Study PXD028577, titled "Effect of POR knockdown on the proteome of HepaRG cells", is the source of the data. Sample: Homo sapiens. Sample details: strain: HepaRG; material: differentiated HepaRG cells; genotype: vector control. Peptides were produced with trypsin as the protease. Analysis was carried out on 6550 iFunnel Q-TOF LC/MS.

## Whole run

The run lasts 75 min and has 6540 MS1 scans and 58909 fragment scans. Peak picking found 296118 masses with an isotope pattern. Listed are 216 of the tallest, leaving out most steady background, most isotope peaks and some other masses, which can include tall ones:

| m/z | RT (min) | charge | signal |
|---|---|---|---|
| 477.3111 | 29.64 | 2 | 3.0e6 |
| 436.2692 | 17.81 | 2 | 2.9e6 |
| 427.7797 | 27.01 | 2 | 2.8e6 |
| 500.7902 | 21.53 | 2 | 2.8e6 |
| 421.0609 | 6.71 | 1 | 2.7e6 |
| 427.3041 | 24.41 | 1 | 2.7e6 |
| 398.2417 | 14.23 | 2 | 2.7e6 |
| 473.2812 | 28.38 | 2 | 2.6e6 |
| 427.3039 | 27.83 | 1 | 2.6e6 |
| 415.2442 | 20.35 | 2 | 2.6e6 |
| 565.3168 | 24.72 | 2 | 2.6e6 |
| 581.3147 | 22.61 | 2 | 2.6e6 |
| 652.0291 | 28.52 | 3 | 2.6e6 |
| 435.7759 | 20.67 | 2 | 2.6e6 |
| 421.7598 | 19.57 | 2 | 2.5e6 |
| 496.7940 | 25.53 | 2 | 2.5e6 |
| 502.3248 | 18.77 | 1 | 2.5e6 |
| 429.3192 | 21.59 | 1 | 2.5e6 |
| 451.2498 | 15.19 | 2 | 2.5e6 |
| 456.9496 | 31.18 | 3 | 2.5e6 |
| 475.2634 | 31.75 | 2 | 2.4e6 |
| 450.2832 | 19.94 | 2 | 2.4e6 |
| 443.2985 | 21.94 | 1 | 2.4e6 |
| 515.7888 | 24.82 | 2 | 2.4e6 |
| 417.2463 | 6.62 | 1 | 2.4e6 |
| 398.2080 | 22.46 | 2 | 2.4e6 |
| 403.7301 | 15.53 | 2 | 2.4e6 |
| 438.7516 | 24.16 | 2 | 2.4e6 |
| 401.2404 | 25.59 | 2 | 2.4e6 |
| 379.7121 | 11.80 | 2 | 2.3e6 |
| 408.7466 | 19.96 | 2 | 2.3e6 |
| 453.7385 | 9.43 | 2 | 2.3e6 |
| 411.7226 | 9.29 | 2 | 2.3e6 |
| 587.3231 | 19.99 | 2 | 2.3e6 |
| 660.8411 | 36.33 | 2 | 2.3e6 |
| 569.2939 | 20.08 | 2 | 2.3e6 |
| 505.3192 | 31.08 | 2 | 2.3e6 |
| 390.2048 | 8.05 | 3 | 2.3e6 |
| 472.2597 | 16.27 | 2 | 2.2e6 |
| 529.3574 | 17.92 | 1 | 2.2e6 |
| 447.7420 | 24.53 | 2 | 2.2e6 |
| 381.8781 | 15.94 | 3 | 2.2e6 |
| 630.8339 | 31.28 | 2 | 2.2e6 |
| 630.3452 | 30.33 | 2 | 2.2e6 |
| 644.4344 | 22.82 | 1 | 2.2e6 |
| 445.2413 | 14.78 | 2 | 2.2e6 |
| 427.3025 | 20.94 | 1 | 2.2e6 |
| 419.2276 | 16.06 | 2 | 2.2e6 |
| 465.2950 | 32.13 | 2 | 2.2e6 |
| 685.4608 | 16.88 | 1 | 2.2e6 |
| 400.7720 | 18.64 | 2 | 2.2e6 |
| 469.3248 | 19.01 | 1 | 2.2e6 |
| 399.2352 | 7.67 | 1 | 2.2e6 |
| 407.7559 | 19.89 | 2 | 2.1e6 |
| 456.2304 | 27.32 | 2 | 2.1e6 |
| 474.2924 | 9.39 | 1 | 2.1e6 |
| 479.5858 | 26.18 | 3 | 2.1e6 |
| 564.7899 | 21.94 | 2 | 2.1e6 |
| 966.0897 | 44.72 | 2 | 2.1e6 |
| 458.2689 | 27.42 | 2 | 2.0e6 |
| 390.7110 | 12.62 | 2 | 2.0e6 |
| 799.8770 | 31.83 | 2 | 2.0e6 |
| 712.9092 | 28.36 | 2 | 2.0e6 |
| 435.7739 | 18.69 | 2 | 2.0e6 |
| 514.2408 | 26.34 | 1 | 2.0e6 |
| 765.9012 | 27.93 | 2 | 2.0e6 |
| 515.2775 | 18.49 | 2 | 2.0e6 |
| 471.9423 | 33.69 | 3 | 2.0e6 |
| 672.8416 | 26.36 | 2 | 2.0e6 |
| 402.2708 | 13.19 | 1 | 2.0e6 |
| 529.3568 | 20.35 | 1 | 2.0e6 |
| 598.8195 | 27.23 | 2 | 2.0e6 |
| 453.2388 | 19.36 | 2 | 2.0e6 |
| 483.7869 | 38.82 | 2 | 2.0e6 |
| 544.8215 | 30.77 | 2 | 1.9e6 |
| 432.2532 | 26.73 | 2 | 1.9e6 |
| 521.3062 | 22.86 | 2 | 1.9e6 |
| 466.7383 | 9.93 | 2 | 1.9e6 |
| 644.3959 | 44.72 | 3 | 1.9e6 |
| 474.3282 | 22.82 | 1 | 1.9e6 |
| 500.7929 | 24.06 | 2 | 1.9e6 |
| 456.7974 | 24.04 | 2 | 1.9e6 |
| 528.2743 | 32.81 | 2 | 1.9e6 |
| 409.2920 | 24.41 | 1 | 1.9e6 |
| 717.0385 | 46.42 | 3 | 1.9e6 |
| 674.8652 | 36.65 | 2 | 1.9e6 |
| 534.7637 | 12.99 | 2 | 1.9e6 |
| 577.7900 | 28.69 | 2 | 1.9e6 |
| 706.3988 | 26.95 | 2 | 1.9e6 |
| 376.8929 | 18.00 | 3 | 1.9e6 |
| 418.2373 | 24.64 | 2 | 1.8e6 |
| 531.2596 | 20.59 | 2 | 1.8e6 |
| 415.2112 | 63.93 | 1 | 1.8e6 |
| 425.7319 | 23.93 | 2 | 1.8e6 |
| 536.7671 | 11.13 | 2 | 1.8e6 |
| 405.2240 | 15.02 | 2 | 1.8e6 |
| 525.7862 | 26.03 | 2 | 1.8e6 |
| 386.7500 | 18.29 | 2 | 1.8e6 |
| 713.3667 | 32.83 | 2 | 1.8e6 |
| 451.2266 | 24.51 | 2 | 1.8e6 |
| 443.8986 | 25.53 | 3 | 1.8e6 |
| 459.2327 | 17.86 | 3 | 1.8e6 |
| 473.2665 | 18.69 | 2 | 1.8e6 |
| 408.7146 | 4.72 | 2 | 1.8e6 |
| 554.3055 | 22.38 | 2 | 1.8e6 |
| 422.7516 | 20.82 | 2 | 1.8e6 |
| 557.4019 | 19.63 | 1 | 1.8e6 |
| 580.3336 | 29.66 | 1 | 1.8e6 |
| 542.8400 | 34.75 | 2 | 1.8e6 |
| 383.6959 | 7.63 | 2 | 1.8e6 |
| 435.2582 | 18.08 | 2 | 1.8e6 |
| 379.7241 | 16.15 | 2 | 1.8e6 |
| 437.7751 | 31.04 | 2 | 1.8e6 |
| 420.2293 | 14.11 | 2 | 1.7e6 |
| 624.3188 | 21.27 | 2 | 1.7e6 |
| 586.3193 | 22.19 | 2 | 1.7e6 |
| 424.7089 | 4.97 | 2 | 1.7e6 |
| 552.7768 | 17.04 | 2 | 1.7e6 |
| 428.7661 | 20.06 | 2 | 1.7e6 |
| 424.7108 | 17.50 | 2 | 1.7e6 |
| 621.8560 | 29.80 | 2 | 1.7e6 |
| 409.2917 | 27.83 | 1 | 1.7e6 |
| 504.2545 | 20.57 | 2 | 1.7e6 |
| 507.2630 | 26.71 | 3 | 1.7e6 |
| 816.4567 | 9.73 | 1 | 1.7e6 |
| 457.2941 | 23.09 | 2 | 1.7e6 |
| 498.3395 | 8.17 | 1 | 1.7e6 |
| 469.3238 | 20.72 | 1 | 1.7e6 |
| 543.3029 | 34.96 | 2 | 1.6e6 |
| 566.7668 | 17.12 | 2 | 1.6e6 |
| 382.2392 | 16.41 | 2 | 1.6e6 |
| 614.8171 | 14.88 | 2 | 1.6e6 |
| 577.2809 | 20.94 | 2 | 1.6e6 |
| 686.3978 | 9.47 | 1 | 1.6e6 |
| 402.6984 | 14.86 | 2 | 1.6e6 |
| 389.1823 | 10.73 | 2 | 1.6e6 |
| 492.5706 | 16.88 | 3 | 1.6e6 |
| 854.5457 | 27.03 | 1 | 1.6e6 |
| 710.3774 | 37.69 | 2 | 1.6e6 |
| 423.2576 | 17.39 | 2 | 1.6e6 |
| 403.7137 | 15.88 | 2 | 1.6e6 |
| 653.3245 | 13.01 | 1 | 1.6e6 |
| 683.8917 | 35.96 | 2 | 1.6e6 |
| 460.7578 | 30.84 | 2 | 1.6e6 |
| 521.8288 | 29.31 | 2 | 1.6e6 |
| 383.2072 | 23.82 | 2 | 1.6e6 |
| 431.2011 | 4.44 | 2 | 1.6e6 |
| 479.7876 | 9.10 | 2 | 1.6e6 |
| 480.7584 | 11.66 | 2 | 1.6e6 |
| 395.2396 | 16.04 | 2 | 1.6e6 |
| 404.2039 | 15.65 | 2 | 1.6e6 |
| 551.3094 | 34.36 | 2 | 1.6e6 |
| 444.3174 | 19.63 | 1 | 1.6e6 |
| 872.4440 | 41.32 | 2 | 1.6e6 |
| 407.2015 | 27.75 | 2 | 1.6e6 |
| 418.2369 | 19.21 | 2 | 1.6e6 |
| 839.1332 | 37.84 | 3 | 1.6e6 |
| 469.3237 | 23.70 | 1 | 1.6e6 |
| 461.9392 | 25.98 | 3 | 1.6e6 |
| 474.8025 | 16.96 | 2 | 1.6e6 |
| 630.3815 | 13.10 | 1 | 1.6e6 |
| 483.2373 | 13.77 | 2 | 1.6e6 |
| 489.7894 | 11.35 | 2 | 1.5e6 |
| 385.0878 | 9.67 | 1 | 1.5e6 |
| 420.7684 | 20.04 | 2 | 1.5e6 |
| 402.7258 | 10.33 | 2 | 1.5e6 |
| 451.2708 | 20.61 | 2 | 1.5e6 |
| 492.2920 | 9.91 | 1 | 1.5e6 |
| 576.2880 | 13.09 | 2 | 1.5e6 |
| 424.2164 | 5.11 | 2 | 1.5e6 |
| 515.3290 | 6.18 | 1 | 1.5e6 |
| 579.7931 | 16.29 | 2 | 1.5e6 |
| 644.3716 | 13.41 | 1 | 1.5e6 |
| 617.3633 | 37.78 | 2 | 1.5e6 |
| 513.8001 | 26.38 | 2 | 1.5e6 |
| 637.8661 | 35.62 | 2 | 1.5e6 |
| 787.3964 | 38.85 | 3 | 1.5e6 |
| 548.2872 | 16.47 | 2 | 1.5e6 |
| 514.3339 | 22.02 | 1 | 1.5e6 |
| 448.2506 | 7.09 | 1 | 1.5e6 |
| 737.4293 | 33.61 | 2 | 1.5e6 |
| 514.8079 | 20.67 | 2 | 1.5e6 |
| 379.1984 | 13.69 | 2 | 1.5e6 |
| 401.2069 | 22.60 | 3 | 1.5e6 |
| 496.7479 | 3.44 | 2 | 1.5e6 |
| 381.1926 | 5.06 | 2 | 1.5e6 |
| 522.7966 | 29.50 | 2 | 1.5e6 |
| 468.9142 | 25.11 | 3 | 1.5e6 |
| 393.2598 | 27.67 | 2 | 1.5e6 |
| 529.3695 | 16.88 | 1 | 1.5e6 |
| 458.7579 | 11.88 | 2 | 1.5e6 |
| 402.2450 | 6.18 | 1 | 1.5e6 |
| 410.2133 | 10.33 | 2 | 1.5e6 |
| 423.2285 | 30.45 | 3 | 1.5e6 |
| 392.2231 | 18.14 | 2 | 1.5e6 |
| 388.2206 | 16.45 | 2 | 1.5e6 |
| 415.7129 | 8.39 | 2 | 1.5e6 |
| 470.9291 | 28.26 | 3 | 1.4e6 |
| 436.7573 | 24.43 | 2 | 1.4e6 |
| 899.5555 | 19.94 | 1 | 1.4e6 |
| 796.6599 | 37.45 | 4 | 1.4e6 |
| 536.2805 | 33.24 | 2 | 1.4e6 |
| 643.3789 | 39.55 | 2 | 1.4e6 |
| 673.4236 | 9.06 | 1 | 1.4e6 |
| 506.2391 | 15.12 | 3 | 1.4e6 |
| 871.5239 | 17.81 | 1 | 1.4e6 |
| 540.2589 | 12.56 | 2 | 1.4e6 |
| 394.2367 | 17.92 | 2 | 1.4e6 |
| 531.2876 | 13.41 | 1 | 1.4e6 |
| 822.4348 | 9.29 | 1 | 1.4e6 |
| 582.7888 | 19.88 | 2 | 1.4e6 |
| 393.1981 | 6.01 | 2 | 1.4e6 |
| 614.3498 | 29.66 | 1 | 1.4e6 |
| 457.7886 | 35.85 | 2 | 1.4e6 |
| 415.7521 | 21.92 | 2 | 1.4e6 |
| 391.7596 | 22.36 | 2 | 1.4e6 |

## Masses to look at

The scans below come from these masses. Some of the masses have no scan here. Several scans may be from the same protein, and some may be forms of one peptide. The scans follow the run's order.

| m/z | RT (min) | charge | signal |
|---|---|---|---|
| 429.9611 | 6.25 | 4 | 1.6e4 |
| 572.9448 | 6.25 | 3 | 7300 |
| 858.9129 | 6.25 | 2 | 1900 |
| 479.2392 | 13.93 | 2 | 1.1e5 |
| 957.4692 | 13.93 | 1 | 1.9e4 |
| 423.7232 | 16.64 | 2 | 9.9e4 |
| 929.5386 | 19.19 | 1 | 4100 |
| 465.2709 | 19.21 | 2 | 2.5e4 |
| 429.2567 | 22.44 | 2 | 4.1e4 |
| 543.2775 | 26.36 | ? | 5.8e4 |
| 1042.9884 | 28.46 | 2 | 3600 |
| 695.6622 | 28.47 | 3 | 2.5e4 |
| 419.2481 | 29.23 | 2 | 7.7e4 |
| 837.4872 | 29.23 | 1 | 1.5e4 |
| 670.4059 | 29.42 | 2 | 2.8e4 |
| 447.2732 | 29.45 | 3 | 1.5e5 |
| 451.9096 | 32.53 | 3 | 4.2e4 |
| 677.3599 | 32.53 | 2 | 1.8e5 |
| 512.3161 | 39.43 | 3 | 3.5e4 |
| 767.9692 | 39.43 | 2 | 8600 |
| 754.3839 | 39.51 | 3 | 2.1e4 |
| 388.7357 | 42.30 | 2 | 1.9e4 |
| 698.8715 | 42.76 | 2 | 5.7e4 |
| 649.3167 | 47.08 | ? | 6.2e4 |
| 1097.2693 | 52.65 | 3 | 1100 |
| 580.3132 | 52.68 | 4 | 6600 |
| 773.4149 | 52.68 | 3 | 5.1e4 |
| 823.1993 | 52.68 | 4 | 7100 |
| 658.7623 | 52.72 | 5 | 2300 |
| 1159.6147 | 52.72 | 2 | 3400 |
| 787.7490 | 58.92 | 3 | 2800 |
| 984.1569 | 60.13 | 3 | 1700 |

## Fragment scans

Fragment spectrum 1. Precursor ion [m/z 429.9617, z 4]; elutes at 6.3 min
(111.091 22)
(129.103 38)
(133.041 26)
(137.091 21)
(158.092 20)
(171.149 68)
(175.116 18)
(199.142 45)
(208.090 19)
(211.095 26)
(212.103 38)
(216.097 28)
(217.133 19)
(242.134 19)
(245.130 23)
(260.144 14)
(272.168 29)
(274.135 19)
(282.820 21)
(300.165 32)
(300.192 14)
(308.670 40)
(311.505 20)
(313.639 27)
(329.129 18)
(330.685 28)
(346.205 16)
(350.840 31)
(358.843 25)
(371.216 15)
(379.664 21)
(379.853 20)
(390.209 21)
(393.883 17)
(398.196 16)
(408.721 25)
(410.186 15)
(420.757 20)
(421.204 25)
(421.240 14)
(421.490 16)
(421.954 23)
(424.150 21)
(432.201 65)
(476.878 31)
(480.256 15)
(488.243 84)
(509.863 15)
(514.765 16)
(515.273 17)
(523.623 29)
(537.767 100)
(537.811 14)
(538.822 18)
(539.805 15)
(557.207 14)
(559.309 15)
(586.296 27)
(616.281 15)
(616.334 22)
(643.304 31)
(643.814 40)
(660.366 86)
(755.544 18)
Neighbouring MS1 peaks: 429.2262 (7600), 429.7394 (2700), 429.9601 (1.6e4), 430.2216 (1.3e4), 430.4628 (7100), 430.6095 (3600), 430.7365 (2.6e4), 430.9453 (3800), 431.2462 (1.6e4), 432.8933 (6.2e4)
What it could be:
1. VKEHHQSLDPNC(+57.02)PR (0.90)
Identified fragments:
y1: 175.116
y2: 272.168
y3: 432.201
y5: 643.304
y6^2+: 379.664
b8^2+: 480.256
b9^2+: 537.767
b9^3+: 358.843
b10^2+: 586.296
y1-17: 158.092
y3-17^2+: 208.090
y5-17^2+: 313.639
immonium C(cam): 133.041

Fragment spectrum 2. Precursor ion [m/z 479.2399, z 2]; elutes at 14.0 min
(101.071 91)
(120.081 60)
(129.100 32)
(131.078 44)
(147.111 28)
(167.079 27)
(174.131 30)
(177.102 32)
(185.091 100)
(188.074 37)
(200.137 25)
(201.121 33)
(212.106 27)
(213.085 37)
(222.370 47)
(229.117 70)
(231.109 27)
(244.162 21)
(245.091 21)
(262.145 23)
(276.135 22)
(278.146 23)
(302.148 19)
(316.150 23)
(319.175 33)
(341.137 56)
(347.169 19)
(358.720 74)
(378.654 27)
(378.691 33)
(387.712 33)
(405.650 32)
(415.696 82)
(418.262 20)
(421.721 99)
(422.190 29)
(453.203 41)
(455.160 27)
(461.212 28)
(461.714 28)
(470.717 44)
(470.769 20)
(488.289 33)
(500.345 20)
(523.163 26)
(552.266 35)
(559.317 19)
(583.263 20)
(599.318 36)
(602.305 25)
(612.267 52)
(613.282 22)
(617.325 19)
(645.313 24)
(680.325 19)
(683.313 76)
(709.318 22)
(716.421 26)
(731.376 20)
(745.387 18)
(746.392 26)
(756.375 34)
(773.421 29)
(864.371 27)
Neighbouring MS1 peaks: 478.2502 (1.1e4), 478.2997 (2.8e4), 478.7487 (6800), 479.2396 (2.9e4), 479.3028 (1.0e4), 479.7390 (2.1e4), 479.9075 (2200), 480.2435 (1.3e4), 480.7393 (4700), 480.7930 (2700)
What it could be:
1. DPQEPIMK (0.99)
Identified fragments:
y1: 147.111
y2: 278.146
y4: 488.289
y5: 617.325
y6: 745.387
y7^2+: 421.721
b2: 213.085
b3: 341.137
b6: 680.325
y1-18: 129.100
y5-18: 599.318
a2: 185.091
precursor-17^2+: 470.717
immonium Q: 101.071

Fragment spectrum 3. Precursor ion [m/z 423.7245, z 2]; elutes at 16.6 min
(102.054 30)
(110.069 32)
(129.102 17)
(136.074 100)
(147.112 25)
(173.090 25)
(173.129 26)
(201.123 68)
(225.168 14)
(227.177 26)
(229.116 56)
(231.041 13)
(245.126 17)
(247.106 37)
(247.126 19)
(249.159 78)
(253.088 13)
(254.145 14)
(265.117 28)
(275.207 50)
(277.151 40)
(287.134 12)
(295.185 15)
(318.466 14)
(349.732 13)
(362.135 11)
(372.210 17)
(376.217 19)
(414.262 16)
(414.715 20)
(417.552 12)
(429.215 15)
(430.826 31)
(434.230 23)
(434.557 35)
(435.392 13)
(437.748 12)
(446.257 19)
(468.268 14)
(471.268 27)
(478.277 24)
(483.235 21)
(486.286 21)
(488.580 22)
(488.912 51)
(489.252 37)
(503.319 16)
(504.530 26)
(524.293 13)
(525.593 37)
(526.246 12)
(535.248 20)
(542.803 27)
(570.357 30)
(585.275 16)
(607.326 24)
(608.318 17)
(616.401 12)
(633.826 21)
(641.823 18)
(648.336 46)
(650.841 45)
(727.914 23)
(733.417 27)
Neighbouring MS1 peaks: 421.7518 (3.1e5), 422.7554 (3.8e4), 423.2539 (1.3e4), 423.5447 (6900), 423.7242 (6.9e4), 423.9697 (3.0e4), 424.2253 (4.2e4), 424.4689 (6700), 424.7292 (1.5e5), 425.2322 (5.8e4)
What it could be:
1. C(+39.99)SLIDKK (0.40)
2. other (0.60)
Identified fragments:
y1: 147.112
y2: 275.207
y4: 503.319
y5: 616.401
b2: 231.041
y1-18: 129.102
y4-17: 486.286
precursor-18^2+: 414.715

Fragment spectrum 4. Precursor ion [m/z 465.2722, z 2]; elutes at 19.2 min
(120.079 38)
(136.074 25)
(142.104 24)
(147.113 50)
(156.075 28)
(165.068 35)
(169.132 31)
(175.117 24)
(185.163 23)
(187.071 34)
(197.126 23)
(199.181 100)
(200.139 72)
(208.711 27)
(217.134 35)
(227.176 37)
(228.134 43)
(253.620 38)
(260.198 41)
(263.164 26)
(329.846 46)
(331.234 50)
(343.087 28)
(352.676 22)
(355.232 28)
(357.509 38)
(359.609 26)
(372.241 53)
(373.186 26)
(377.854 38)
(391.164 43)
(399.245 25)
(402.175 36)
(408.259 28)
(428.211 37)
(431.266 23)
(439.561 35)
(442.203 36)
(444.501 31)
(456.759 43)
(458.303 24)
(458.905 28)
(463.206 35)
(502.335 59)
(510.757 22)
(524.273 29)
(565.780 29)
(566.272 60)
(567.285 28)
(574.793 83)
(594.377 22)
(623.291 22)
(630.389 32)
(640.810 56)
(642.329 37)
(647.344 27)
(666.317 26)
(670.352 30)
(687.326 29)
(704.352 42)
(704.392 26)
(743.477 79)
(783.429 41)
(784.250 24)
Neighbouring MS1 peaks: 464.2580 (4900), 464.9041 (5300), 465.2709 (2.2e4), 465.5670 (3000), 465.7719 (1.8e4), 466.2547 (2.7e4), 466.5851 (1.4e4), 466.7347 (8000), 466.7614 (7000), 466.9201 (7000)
What it could be:
1. DALQK(+43.01)ALK (0.90)
Identified fragments:
y1: 147.113
y2: 260.198
y3: 331.234
y4: 502.335
y5: 630.389
y6: 743.477
y6^2+: 372.241
b2: 187.071
b4: 428.211
b6: 670.352
b7: 783.429
y7-17^2+: 399.245
precursor-17^2+: 456.759

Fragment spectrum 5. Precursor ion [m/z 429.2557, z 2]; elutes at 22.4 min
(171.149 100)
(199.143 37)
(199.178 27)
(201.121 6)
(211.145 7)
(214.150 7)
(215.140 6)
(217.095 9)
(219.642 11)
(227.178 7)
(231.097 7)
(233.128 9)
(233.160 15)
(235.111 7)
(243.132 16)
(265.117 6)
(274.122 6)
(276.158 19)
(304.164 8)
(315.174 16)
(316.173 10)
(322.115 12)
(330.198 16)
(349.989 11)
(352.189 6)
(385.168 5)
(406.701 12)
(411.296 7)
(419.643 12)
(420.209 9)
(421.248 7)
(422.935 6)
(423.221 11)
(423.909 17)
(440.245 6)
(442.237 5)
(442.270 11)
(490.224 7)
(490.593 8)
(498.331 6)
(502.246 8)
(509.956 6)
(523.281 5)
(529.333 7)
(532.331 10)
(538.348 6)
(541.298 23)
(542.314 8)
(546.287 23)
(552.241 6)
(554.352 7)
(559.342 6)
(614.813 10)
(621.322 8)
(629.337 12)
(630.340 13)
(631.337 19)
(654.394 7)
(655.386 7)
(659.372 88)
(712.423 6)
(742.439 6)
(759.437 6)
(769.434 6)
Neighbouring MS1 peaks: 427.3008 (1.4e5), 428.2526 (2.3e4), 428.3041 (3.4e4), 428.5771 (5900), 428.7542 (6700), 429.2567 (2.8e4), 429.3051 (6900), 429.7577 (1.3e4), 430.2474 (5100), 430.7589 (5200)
What it could be:
1. VVLELER (0.80)
2. other (0.20)
Identified fragments:
y2: 304.164
y4: 546.287
y5: 659.372
b2: 199.143
b5: 554.352
a2: 171.149

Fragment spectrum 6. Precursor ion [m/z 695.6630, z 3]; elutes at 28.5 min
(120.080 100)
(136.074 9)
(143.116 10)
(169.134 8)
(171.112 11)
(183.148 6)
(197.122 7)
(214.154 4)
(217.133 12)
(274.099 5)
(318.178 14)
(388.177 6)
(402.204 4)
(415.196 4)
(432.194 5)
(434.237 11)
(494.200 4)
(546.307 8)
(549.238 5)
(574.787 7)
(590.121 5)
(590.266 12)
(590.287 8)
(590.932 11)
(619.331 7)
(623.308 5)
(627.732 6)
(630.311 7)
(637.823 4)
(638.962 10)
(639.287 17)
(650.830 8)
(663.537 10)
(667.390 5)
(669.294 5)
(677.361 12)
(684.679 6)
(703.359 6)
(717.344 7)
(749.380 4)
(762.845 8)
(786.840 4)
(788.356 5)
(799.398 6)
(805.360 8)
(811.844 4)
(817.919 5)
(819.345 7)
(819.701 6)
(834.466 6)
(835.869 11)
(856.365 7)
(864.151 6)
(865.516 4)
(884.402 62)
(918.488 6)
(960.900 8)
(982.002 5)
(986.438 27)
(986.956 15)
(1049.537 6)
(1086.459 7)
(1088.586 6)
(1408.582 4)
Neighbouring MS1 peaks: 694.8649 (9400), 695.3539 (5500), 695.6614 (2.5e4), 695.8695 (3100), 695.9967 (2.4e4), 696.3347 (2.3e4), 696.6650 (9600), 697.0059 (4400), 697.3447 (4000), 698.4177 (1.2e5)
What it could be:
1. LGFPVYSHVDYSNEAMQK (0.90)
Identified fragments:
y14^2+: 835.869
y15^2+: 884.402
y17^2+: 986.438
b2: 171.112
b3: 318.178
b6: 677.361
a2: 143.116
immonium F: 120.080
immonium Y: 136.074

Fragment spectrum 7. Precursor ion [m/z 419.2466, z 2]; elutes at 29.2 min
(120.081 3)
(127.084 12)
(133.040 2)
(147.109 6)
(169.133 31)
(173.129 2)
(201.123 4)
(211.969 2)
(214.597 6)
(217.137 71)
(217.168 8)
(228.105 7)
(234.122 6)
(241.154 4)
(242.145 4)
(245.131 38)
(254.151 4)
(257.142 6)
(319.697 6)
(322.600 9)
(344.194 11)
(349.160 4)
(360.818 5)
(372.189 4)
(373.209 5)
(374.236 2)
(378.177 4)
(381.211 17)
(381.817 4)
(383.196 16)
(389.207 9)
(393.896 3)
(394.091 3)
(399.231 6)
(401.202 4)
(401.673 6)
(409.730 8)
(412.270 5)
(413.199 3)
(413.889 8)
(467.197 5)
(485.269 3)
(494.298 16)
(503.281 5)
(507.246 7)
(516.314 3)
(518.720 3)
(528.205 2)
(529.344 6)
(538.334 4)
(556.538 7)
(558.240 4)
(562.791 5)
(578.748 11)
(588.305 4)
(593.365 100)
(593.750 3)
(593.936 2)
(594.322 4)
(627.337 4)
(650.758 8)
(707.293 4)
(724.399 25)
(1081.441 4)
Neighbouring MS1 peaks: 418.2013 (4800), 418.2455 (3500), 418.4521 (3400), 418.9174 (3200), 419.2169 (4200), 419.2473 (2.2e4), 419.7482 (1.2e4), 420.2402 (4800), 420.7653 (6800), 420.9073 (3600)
What it could be:
1. LMVIFSK (0.98)
Identified fragments:
y3: 381.211
y4: 494.298
y5: 593.365
y6: 724.399
b2: 245.131
b3: 344.194
a2: 217.137
immonium F: 120.081

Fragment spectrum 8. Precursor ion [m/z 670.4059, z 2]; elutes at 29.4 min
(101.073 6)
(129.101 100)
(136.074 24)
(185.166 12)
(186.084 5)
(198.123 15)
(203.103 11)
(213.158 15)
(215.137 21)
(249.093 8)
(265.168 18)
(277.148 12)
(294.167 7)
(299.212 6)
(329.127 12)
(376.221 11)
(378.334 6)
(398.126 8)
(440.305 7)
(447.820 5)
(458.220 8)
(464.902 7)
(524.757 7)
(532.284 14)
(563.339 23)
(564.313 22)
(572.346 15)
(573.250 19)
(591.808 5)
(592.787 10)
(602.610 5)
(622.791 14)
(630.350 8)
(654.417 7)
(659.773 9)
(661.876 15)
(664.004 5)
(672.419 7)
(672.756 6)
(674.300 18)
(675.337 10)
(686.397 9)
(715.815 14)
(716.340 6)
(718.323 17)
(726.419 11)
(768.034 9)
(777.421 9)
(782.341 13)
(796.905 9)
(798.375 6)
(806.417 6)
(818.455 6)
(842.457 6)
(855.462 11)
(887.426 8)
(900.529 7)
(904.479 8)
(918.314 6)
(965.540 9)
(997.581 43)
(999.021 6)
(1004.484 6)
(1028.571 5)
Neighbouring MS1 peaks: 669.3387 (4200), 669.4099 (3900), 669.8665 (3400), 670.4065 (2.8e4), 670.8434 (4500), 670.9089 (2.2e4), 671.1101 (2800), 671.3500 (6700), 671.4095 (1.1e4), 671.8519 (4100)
What it could be:
1. TLKPTLFPAVPR (0.90)
Identified fragments:
y6: 686.397
y8: 900.529
y9: 997.581
y10^2+: 563.339
b2: 215.137
b6: 654.417

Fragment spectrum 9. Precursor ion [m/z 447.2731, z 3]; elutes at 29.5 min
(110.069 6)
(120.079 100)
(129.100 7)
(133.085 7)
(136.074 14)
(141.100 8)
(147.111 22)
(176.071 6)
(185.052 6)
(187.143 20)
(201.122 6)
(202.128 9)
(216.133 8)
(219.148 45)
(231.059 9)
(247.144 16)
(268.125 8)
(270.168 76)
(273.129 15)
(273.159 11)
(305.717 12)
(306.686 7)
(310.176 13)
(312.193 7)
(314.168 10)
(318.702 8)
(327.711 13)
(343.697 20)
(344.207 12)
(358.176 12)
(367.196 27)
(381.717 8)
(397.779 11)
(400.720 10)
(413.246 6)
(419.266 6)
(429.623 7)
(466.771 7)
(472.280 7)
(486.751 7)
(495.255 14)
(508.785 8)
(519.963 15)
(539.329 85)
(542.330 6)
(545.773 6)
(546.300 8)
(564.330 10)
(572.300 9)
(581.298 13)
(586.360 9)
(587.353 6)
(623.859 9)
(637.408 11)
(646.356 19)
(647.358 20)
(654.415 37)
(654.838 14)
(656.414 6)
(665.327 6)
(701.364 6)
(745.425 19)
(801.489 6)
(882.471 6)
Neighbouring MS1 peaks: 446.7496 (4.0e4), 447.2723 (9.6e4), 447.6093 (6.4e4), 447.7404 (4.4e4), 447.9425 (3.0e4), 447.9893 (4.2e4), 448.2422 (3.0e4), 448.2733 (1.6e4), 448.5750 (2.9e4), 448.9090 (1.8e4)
What it could be:
1. TLKPTLFPAVPR (0.60)
2. other (0.40)
Identified fragments:
y5: 539.329
y5^2+: 270.168
y6^2+: 343.697
b6: 654.415
b6^2+: 327.711
b7: 801.489
b6-18^2+: 318.702
a2: 187.143
int PTL: 312.193
immonium F: 120.079

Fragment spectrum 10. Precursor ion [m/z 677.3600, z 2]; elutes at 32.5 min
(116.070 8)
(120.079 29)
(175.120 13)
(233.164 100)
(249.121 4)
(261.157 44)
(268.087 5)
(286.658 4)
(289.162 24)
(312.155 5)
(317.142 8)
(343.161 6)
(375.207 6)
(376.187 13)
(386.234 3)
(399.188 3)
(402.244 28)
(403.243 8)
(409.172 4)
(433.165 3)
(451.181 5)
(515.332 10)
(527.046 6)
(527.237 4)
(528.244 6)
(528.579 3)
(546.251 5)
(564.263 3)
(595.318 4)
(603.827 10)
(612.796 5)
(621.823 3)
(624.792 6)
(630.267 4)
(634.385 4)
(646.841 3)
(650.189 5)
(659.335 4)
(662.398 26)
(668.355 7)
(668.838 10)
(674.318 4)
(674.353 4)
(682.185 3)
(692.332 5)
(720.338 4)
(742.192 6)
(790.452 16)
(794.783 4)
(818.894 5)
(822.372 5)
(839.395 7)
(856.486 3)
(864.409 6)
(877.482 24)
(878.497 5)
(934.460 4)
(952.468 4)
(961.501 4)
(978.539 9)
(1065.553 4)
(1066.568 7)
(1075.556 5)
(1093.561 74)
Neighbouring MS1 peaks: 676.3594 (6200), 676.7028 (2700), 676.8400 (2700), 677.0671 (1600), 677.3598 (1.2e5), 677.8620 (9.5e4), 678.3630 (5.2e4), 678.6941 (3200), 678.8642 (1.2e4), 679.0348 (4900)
What it could be:
1. FIDTSQFILNR (0.99)
Identified fragments:
y1: 175.120
y2: 289.162
y3: 402.244
y4: 515.332
y5: 662.398
y6: 790.452
y7: 877.482
y8: 978.539
y9: 1093.561
y10^2+: 603.827
b2: 261.157
b3: 376.187
b5: 564.263
b6: 692.332
b7: 839.395
b8: 952.468
b9: 1065.553
y8-17: 961.501
y9-18: 1075.556
y10-17^2+: 595.318
b5-18: 546.251
b6-18: 674.318
b7-17: 822.372
b8-18: 934.460
a2: 233.164
precursor-18^2+: 668.355
precursor-17^2+: 668.838
immonium F: 120.079

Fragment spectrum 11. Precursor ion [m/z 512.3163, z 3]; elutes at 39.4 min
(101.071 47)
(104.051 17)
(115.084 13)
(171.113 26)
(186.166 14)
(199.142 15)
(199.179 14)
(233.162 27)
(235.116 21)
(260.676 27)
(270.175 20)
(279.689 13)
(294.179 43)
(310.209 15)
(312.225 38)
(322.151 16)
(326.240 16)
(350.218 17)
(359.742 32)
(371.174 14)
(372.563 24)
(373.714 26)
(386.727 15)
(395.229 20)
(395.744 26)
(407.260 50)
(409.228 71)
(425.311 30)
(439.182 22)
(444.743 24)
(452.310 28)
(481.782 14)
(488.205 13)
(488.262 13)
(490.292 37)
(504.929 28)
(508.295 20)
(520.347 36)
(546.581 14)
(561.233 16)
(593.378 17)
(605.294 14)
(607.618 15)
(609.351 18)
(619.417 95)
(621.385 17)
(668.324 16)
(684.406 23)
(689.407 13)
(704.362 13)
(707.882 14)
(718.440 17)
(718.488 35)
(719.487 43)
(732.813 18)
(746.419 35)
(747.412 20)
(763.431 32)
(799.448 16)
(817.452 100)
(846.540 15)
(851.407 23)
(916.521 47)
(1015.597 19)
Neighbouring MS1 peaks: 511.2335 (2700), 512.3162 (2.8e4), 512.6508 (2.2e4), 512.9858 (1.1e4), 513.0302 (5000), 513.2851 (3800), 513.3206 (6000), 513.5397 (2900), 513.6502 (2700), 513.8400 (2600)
What it could be:
1. VLHPLEGAVVIIFK (0.99)
Identified fragments:
y2: 294.179
y3: 407.260
y4: 520.347
y4^2+: 260.676
y5: 619.417
y5^2+: 310.209
y6: 718.488
y6^2+: 359.742
y8: 846.540
y13^2+: 718.440
b3: 350.218
b6: 689.407
b7: 746.419
b7^2+: 373.714
b8: 817.452
b8^2+: 409.228
b9: 916.521
b10: 1015.597
b10^2+: 508.295
b12^2+: 621.385
b8-18: 799.448
int AV: 171.113
int VV: 199.142
int HP: 235.116
int VVI: 312.225
int VII: 326.240
int VVII: 425.311

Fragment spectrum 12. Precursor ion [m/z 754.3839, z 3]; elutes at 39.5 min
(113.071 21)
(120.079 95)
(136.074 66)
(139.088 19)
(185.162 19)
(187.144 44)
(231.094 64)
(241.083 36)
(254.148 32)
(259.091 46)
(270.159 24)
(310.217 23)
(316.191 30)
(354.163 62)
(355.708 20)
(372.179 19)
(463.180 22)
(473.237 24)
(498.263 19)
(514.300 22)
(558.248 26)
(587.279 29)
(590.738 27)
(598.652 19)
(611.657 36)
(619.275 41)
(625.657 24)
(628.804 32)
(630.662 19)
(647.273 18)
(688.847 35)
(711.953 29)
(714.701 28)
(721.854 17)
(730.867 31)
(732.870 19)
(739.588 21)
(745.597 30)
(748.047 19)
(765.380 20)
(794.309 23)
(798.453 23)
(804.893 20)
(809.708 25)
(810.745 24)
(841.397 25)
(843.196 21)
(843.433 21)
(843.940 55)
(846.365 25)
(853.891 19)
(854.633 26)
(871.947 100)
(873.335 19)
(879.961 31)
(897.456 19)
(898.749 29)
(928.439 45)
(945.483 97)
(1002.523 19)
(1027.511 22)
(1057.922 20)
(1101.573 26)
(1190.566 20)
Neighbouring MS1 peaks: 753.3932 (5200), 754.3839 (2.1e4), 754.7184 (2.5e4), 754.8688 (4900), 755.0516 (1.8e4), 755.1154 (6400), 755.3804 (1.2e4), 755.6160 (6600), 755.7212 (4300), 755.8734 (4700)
What it could be:
1. EEIFGPVLSVYVYPDDKYK (0.99)
Identified fragments:
y6: 765.380
y7: 928.439
y8: 1027.511
y9: 1190.566
y11^2+: 688.847
y14^2+: 843.433
y15^2+: 871.947
y16^2+: 945.483
y16^3+: 630.662
b2: 259.091
b3: 372.179
y9-17^2+: 587.279
b2-18: 241.083
b3-18: 354.163
b5-18: 558.248
a2: 231.094
int GPV: 254.148
immonium F: 120.079
immonium Y: 136.074

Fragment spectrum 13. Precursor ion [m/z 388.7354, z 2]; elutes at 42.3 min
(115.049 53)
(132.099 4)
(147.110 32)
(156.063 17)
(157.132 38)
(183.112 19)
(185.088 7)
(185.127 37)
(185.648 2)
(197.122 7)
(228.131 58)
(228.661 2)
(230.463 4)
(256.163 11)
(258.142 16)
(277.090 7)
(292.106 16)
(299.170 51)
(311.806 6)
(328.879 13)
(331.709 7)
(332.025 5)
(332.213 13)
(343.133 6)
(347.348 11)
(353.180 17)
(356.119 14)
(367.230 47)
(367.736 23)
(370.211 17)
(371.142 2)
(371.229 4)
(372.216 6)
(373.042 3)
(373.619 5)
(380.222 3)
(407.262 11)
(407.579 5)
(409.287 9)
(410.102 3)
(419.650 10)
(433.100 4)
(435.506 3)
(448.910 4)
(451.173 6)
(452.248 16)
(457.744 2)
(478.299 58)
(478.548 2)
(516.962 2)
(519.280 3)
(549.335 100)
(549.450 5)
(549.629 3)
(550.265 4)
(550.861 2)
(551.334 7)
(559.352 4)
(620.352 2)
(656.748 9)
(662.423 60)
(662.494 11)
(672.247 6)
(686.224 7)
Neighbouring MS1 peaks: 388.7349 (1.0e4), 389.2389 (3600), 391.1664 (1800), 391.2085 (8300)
What it could be:
1. (+43.01)-ALAAFLK (0.80)
2. other (0.20)
Identified fragments:
y1: 147.110
y3: 407.262
y4: 478.299
y5: 549.335
y6: 662.423
y6^2+: 331.709
b1: 115.049
b2: 228.131
b3: 299.170
b4: 370.211
precursor-17^2+: 380.222
int LA-28: 157.132
int LA: 185.127
int LAA: 256.163

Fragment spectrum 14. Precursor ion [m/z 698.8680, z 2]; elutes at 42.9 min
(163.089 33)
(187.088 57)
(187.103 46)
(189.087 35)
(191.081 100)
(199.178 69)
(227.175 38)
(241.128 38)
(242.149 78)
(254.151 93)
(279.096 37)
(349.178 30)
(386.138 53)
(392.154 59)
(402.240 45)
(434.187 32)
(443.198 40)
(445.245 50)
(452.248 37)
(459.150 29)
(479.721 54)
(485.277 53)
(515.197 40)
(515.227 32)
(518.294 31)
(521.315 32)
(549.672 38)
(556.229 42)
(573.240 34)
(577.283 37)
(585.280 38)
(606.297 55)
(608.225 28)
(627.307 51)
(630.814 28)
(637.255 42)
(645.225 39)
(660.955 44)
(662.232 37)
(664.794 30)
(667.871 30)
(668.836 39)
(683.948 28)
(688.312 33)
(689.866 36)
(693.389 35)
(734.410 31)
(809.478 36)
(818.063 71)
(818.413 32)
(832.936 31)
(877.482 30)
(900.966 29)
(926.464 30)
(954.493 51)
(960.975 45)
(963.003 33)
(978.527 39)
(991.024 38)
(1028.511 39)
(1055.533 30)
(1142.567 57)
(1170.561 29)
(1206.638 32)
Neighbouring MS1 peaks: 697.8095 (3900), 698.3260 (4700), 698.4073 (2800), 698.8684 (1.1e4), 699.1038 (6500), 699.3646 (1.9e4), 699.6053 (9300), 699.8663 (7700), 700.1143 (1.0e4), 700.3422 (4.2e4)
What it could be:
1. (+43.01)-FIDTSQFILNR (0.35)
2. other (0.65)
Identified fragments:
y3: 402.240
y7: 877.482
y8: 978.527
y10: 1206.638
b1: 191.081

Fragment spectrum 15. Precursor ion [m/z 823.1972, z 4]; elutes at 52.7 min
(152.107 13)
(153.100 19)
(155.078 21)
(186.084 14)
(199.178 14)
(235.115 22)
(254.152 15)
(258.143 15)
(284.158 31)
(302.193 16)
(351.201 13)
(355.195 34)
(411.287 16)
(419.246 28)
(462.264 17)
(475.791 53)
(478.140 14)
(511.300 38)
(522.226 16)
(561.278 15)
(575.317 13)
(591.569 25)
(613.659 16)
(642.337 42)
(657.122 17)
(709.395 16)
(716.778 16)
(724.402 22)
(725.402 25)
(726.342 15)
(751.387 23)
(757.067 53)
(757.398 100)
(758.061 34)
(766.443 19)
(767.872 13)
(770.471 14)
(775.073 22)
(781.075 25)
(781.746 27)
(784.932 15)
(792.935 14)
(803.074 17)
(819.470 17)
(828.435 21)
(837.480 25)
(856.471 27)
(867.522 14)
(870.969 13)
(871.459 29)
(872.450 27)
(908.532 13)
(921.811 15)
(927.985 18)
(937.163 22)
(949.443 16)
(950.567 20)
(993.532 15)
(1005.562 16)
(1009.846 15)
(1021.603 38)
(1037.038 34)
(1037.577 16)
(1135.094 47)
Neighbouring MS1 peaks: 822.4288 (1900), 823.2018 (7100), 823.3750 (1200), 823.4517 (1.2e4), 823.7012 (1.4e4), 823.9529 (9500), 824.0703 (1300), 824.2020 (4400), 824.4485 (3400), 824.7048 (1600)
What it could be:
1. GPVTNAAILLAPVSMLSSDFRPSLPLPHFNK (0.90)
Identified fragments:
y5: 642.337
y10^2+: 575.317
y15^2+: 871.459
y16^2+: 927.985
y17^2+: 993.532
y18^2+: 1037.038
y20^2+: 1135.094
y20^3+: 757.067
b3: 254.152
b4: 355.195
b8: 724.402
b9: 837.480
b10: 950.567
b11: 1021.603
b9-18: 819.470
y20^3+ isotope: 757.398

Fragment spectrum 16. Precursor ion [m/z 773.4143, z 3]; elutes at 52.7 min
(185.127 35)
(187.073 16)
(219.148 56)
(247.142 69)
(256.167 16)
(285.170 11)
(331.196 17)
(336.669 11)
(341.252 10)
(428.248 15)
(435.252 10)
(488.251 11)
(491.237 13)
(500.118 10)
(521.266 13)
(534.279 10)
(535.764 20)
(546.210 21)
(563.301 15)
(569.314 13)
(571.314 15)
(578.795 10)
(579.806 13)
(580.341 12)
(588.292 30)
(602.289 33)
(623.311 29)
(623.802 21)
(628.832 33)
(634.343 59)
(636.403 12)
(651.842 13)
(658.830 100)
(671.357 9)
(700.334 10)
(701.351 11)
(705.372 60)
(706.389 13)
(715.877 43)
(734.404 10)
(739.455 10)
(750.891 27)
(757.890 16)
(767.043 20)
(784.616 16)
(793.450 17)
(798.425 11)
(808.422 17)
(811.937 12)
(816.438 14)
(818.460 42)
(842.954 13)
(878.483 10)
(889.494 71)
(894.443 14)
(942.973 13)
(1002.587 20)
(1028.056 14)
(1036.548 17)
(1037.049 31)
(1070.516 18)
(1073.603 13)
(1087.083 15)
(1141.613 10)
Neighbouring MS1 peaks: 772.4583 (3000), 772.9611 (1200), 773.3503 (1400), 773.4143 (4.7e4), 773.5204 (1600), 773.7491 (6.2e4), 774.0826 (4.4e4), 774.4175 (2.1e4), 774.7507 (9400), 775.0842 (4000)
What it could be:
1. VFPDKEVMLDAALALAAEISSK (0.90)
Identified fragments:
y5: 563.301
y6: 634.343
y7: 705.372
y8: 818.460
y9: 889.494
y10: 1002.587
y11: 1073.603
y20^2+: 1036.548
b2: 247.142
b11^2+: 623.311
b12^2+: 658.830
b14^2+: 750.891
b16^2+: 842.954
b17^2+: 878.483
y20-17^2+: 1028.056
b5-18: 569.314
b9-18^2+: 521.266
b10-18^2+: 578.795
b15-18^2+: 798.425
a2: 219.148
int AL: 185.127
int DA: 187.073
int FPDK: 488.251
int PDKEVM: 700.334
y20^2+ isotope: 1037.049

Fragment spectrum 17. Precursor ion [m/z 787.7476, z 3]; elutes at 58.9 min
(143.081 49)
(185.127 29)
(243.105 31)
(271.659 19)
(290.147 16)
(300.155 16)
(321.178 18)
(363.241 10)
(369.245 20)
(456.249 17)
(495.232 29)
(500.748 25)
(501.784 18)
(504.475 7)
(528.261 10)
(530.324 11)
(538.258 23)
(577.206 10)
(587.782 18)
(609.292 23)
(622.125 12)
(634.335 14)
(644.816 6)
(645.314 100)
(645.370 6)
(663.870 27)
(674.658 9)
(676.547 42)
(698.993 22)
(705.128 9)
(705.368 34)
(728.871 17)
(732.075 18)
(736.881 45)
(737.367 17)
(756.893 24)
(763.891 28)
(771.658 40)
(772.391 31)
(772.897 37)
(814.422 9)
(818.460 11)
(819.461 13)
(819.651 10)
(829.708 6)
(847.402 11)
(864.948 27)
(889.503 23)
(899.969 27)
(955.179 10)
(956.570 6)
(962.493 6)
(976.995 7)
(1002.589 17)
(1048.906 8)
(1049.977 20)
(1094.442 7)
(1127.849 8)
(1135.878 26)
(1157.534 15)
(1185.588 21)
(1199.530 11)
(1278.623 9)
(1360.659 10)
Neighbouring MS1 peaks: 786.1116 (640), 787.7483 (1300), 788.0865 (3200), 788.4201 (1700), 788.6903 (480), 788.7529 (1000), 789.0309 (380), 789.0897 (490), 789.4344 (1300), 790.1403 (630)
Compared with scan 16, the neutral mass is about 43.00 Da heavier. The peaks in common include scan 16's y6, y7, y8, y9 and y10. Moved by the same mass, divided by the ion's charge: that scan's b2 to 290.147, b11^2+ to 644.816, b14^2+ to 772.391, b17^2+ to 899.969.
What it could be:
1. (+43.01)-VFPDKEVMLDAALALAAEISSK (0.85)
2. other (0.15)
Identified fragments:
y3: 321.178
y6: 634.335
y7: 705.368
y8: 818.460
y9: 889.503
y10: 1002.589
b1: 143.081
b2: 290.147
b10^2+: 609.292
b11^2+: 644.816
b13^2+: 736.881
b14^2+: 772.391
b17^2+: 899.969
b14-17^2+: 763.891
int LDA: 300.155
b14^2+ isotope: 772.897

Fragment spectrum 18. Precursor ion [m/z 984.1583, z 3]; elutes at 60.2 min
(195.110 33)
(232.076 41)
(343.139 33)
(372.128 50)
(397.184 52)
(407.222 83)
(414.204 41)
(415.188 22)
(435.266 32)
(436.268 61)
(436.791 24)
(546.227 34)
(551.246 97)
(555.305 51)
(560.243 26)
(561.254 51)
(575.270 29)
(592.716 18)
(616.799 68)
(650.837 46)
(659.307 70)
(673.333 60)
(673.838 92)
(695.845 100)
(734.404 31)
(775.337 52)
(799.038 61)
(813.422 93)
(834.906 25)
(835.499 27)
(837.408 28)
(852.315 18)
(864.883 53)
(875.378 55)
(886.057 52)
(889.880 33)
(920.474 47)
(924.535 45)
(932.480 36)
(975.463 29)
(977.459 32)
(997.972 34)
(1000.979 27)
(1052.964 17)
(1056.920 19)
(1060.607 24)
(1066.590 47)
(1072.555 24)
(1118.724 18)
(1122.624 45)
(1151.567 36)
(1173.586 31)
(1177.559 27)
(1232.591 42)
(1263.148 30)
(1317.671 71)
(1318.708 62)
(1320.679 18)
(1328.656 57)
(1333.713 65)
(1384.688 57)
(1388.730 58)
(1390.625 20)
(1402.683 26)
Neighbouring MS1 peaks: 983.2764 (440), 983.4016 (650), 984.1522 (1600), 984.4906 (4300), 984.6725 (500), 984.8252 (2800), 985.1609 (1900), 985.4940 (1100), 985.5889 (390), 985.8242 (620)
What it could be:
1. TQGQPFDPTFLIGC(+57.02)APC(+57.02)NVIADILFR (0.90)
Identified fragments:
y3: 435.266
y6: 734.404
y9: 1060.607
y11: 1317.671
y12: 1388.730
b4: 415.188
b6: 659.307
b11: 1232.591
b13: 1402.683
y11-17^2+: 650.837
b4-18: 397.184
b12-17: 1328.656
b13-18: 1384.688

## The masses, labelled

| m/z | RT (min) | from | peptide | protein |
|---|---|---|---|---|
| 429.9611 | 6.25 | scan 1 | VKEHHQSLDPNC(+57.02)PR | CYP2E1 |
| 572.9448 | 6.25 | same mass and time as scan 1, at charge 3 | VKEHHQSLDPNC(+57.02)PR | CYP2E1 |
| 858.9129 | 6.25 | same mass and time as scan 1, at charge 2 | VKEHHQSLDPNC(+57.02)PR | CYP2E1 |
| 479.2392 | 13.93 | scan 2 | DPQEPIMK | ALDH4A1 |
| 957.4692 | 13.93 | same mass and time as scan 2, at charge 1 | DPQEPIMK | ALDH4A1 |
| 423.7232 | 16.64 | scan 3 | C(+39.99)SLIDKK (only a guess) | ALCAM, if the peptide is right |
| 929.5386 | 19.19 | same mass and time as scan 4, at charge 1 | DALQK(+43.01)ALK | ALDH4A1 |
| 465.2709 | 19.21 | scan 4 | DALQK(+43.01)ALK | ALDH4A1 |
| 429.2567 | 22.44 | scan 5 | VVLELER (uncertain) | NAAA, if the peptide is right |
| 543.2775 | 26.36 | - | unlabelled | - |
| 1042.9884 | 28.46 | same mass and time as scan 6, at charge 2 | LGFPVYSHVDYSNEAMQK | GLYAT |
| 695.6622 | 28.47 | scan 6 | LGFPVYSHVDYSNEAMQK | GLYAT |
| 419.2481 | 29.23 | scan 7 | LMVIFSK | SDF4 |
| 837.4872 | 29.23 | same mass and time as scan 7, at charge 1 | LMVIFSK | SDF4 |
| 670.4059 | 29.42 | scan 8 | TLKPTLFPAVPR | ACSL5 |
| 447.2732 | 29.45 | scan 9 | TLKPTLFPAVPR (uncertain) | ACSL5, if the peptide is right |
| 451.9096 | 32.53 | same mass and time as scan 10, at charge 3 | FIDTSQFILNR | TIMM8A |
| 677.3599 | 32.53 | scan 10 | FIDTSQFILNR | TIMM8A |
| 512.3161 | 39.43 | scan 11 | VLHPLEGAVVIIFK | ALCAM |
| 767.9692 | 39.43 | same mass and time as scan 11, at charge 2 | VLHPLEGAVVIIFK | ALCAM |
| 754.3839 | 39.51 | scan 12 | EEIFGPVLSVYVYPDDKYK | ALDH4A1 |
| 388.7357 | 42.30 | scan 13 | (+43.01)-ALAAFLK (uncertain) | RPS19, if the peptide is right |
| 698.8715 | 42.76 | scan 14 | (+43.01)-FIDTSQFILNR (only a guess) | TIMM8A, if the peptide is right |
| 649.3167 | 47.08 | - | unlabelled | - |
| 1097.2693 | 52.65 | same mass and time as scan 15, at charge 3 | GPVTNAAILLAPVSMLSSDFRPSLPLPHFNK | WDR18 |
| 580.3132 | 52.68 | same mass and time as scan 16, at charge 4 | VFPDKEVMLDAALALAAEISSK | ECH1 |
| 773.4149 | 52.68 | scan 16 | VFPDKEVMLDAALALAAEISSK | ECH1 |
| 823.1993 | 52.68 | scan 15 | GPVTNAAILLAPVSMLSSDFRPSLPLPHFNK | WDR18 |
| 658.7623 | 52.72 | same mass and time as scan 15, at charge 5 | GPVTNAAILLAPVSMLSSDFRPSLPLPHFNK | WDR18 |
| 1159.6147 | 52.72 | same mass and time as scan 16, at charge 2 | VFPDKEVMLDAALALAAEISSK | ECH1 |
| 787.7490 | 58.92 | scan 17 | (+43.01)-VFPDKEVMLDAALALAAEISSK | ECH1 |
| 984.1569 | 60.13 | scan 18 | TQGQPFDPTFLIGC(+57.02)APC(+57.02)NVIADILFR | CYP2E1 |

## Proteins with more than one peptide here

- Scans 1 and 18: 2 peptides of Cytochrome P450 2E1 (CYP2E1, P05181). These scans cover residues 161-186 and 250-263 of its 493 residues.
- Scans 2, 4 and 12: 3 peptides of Delta-1-pyrroline-5-carboxylate dehydrogenase, mitochondrial (ALDH4A1, P30038). These scans cover residues 48-55 and 438-464 of its 563 residues.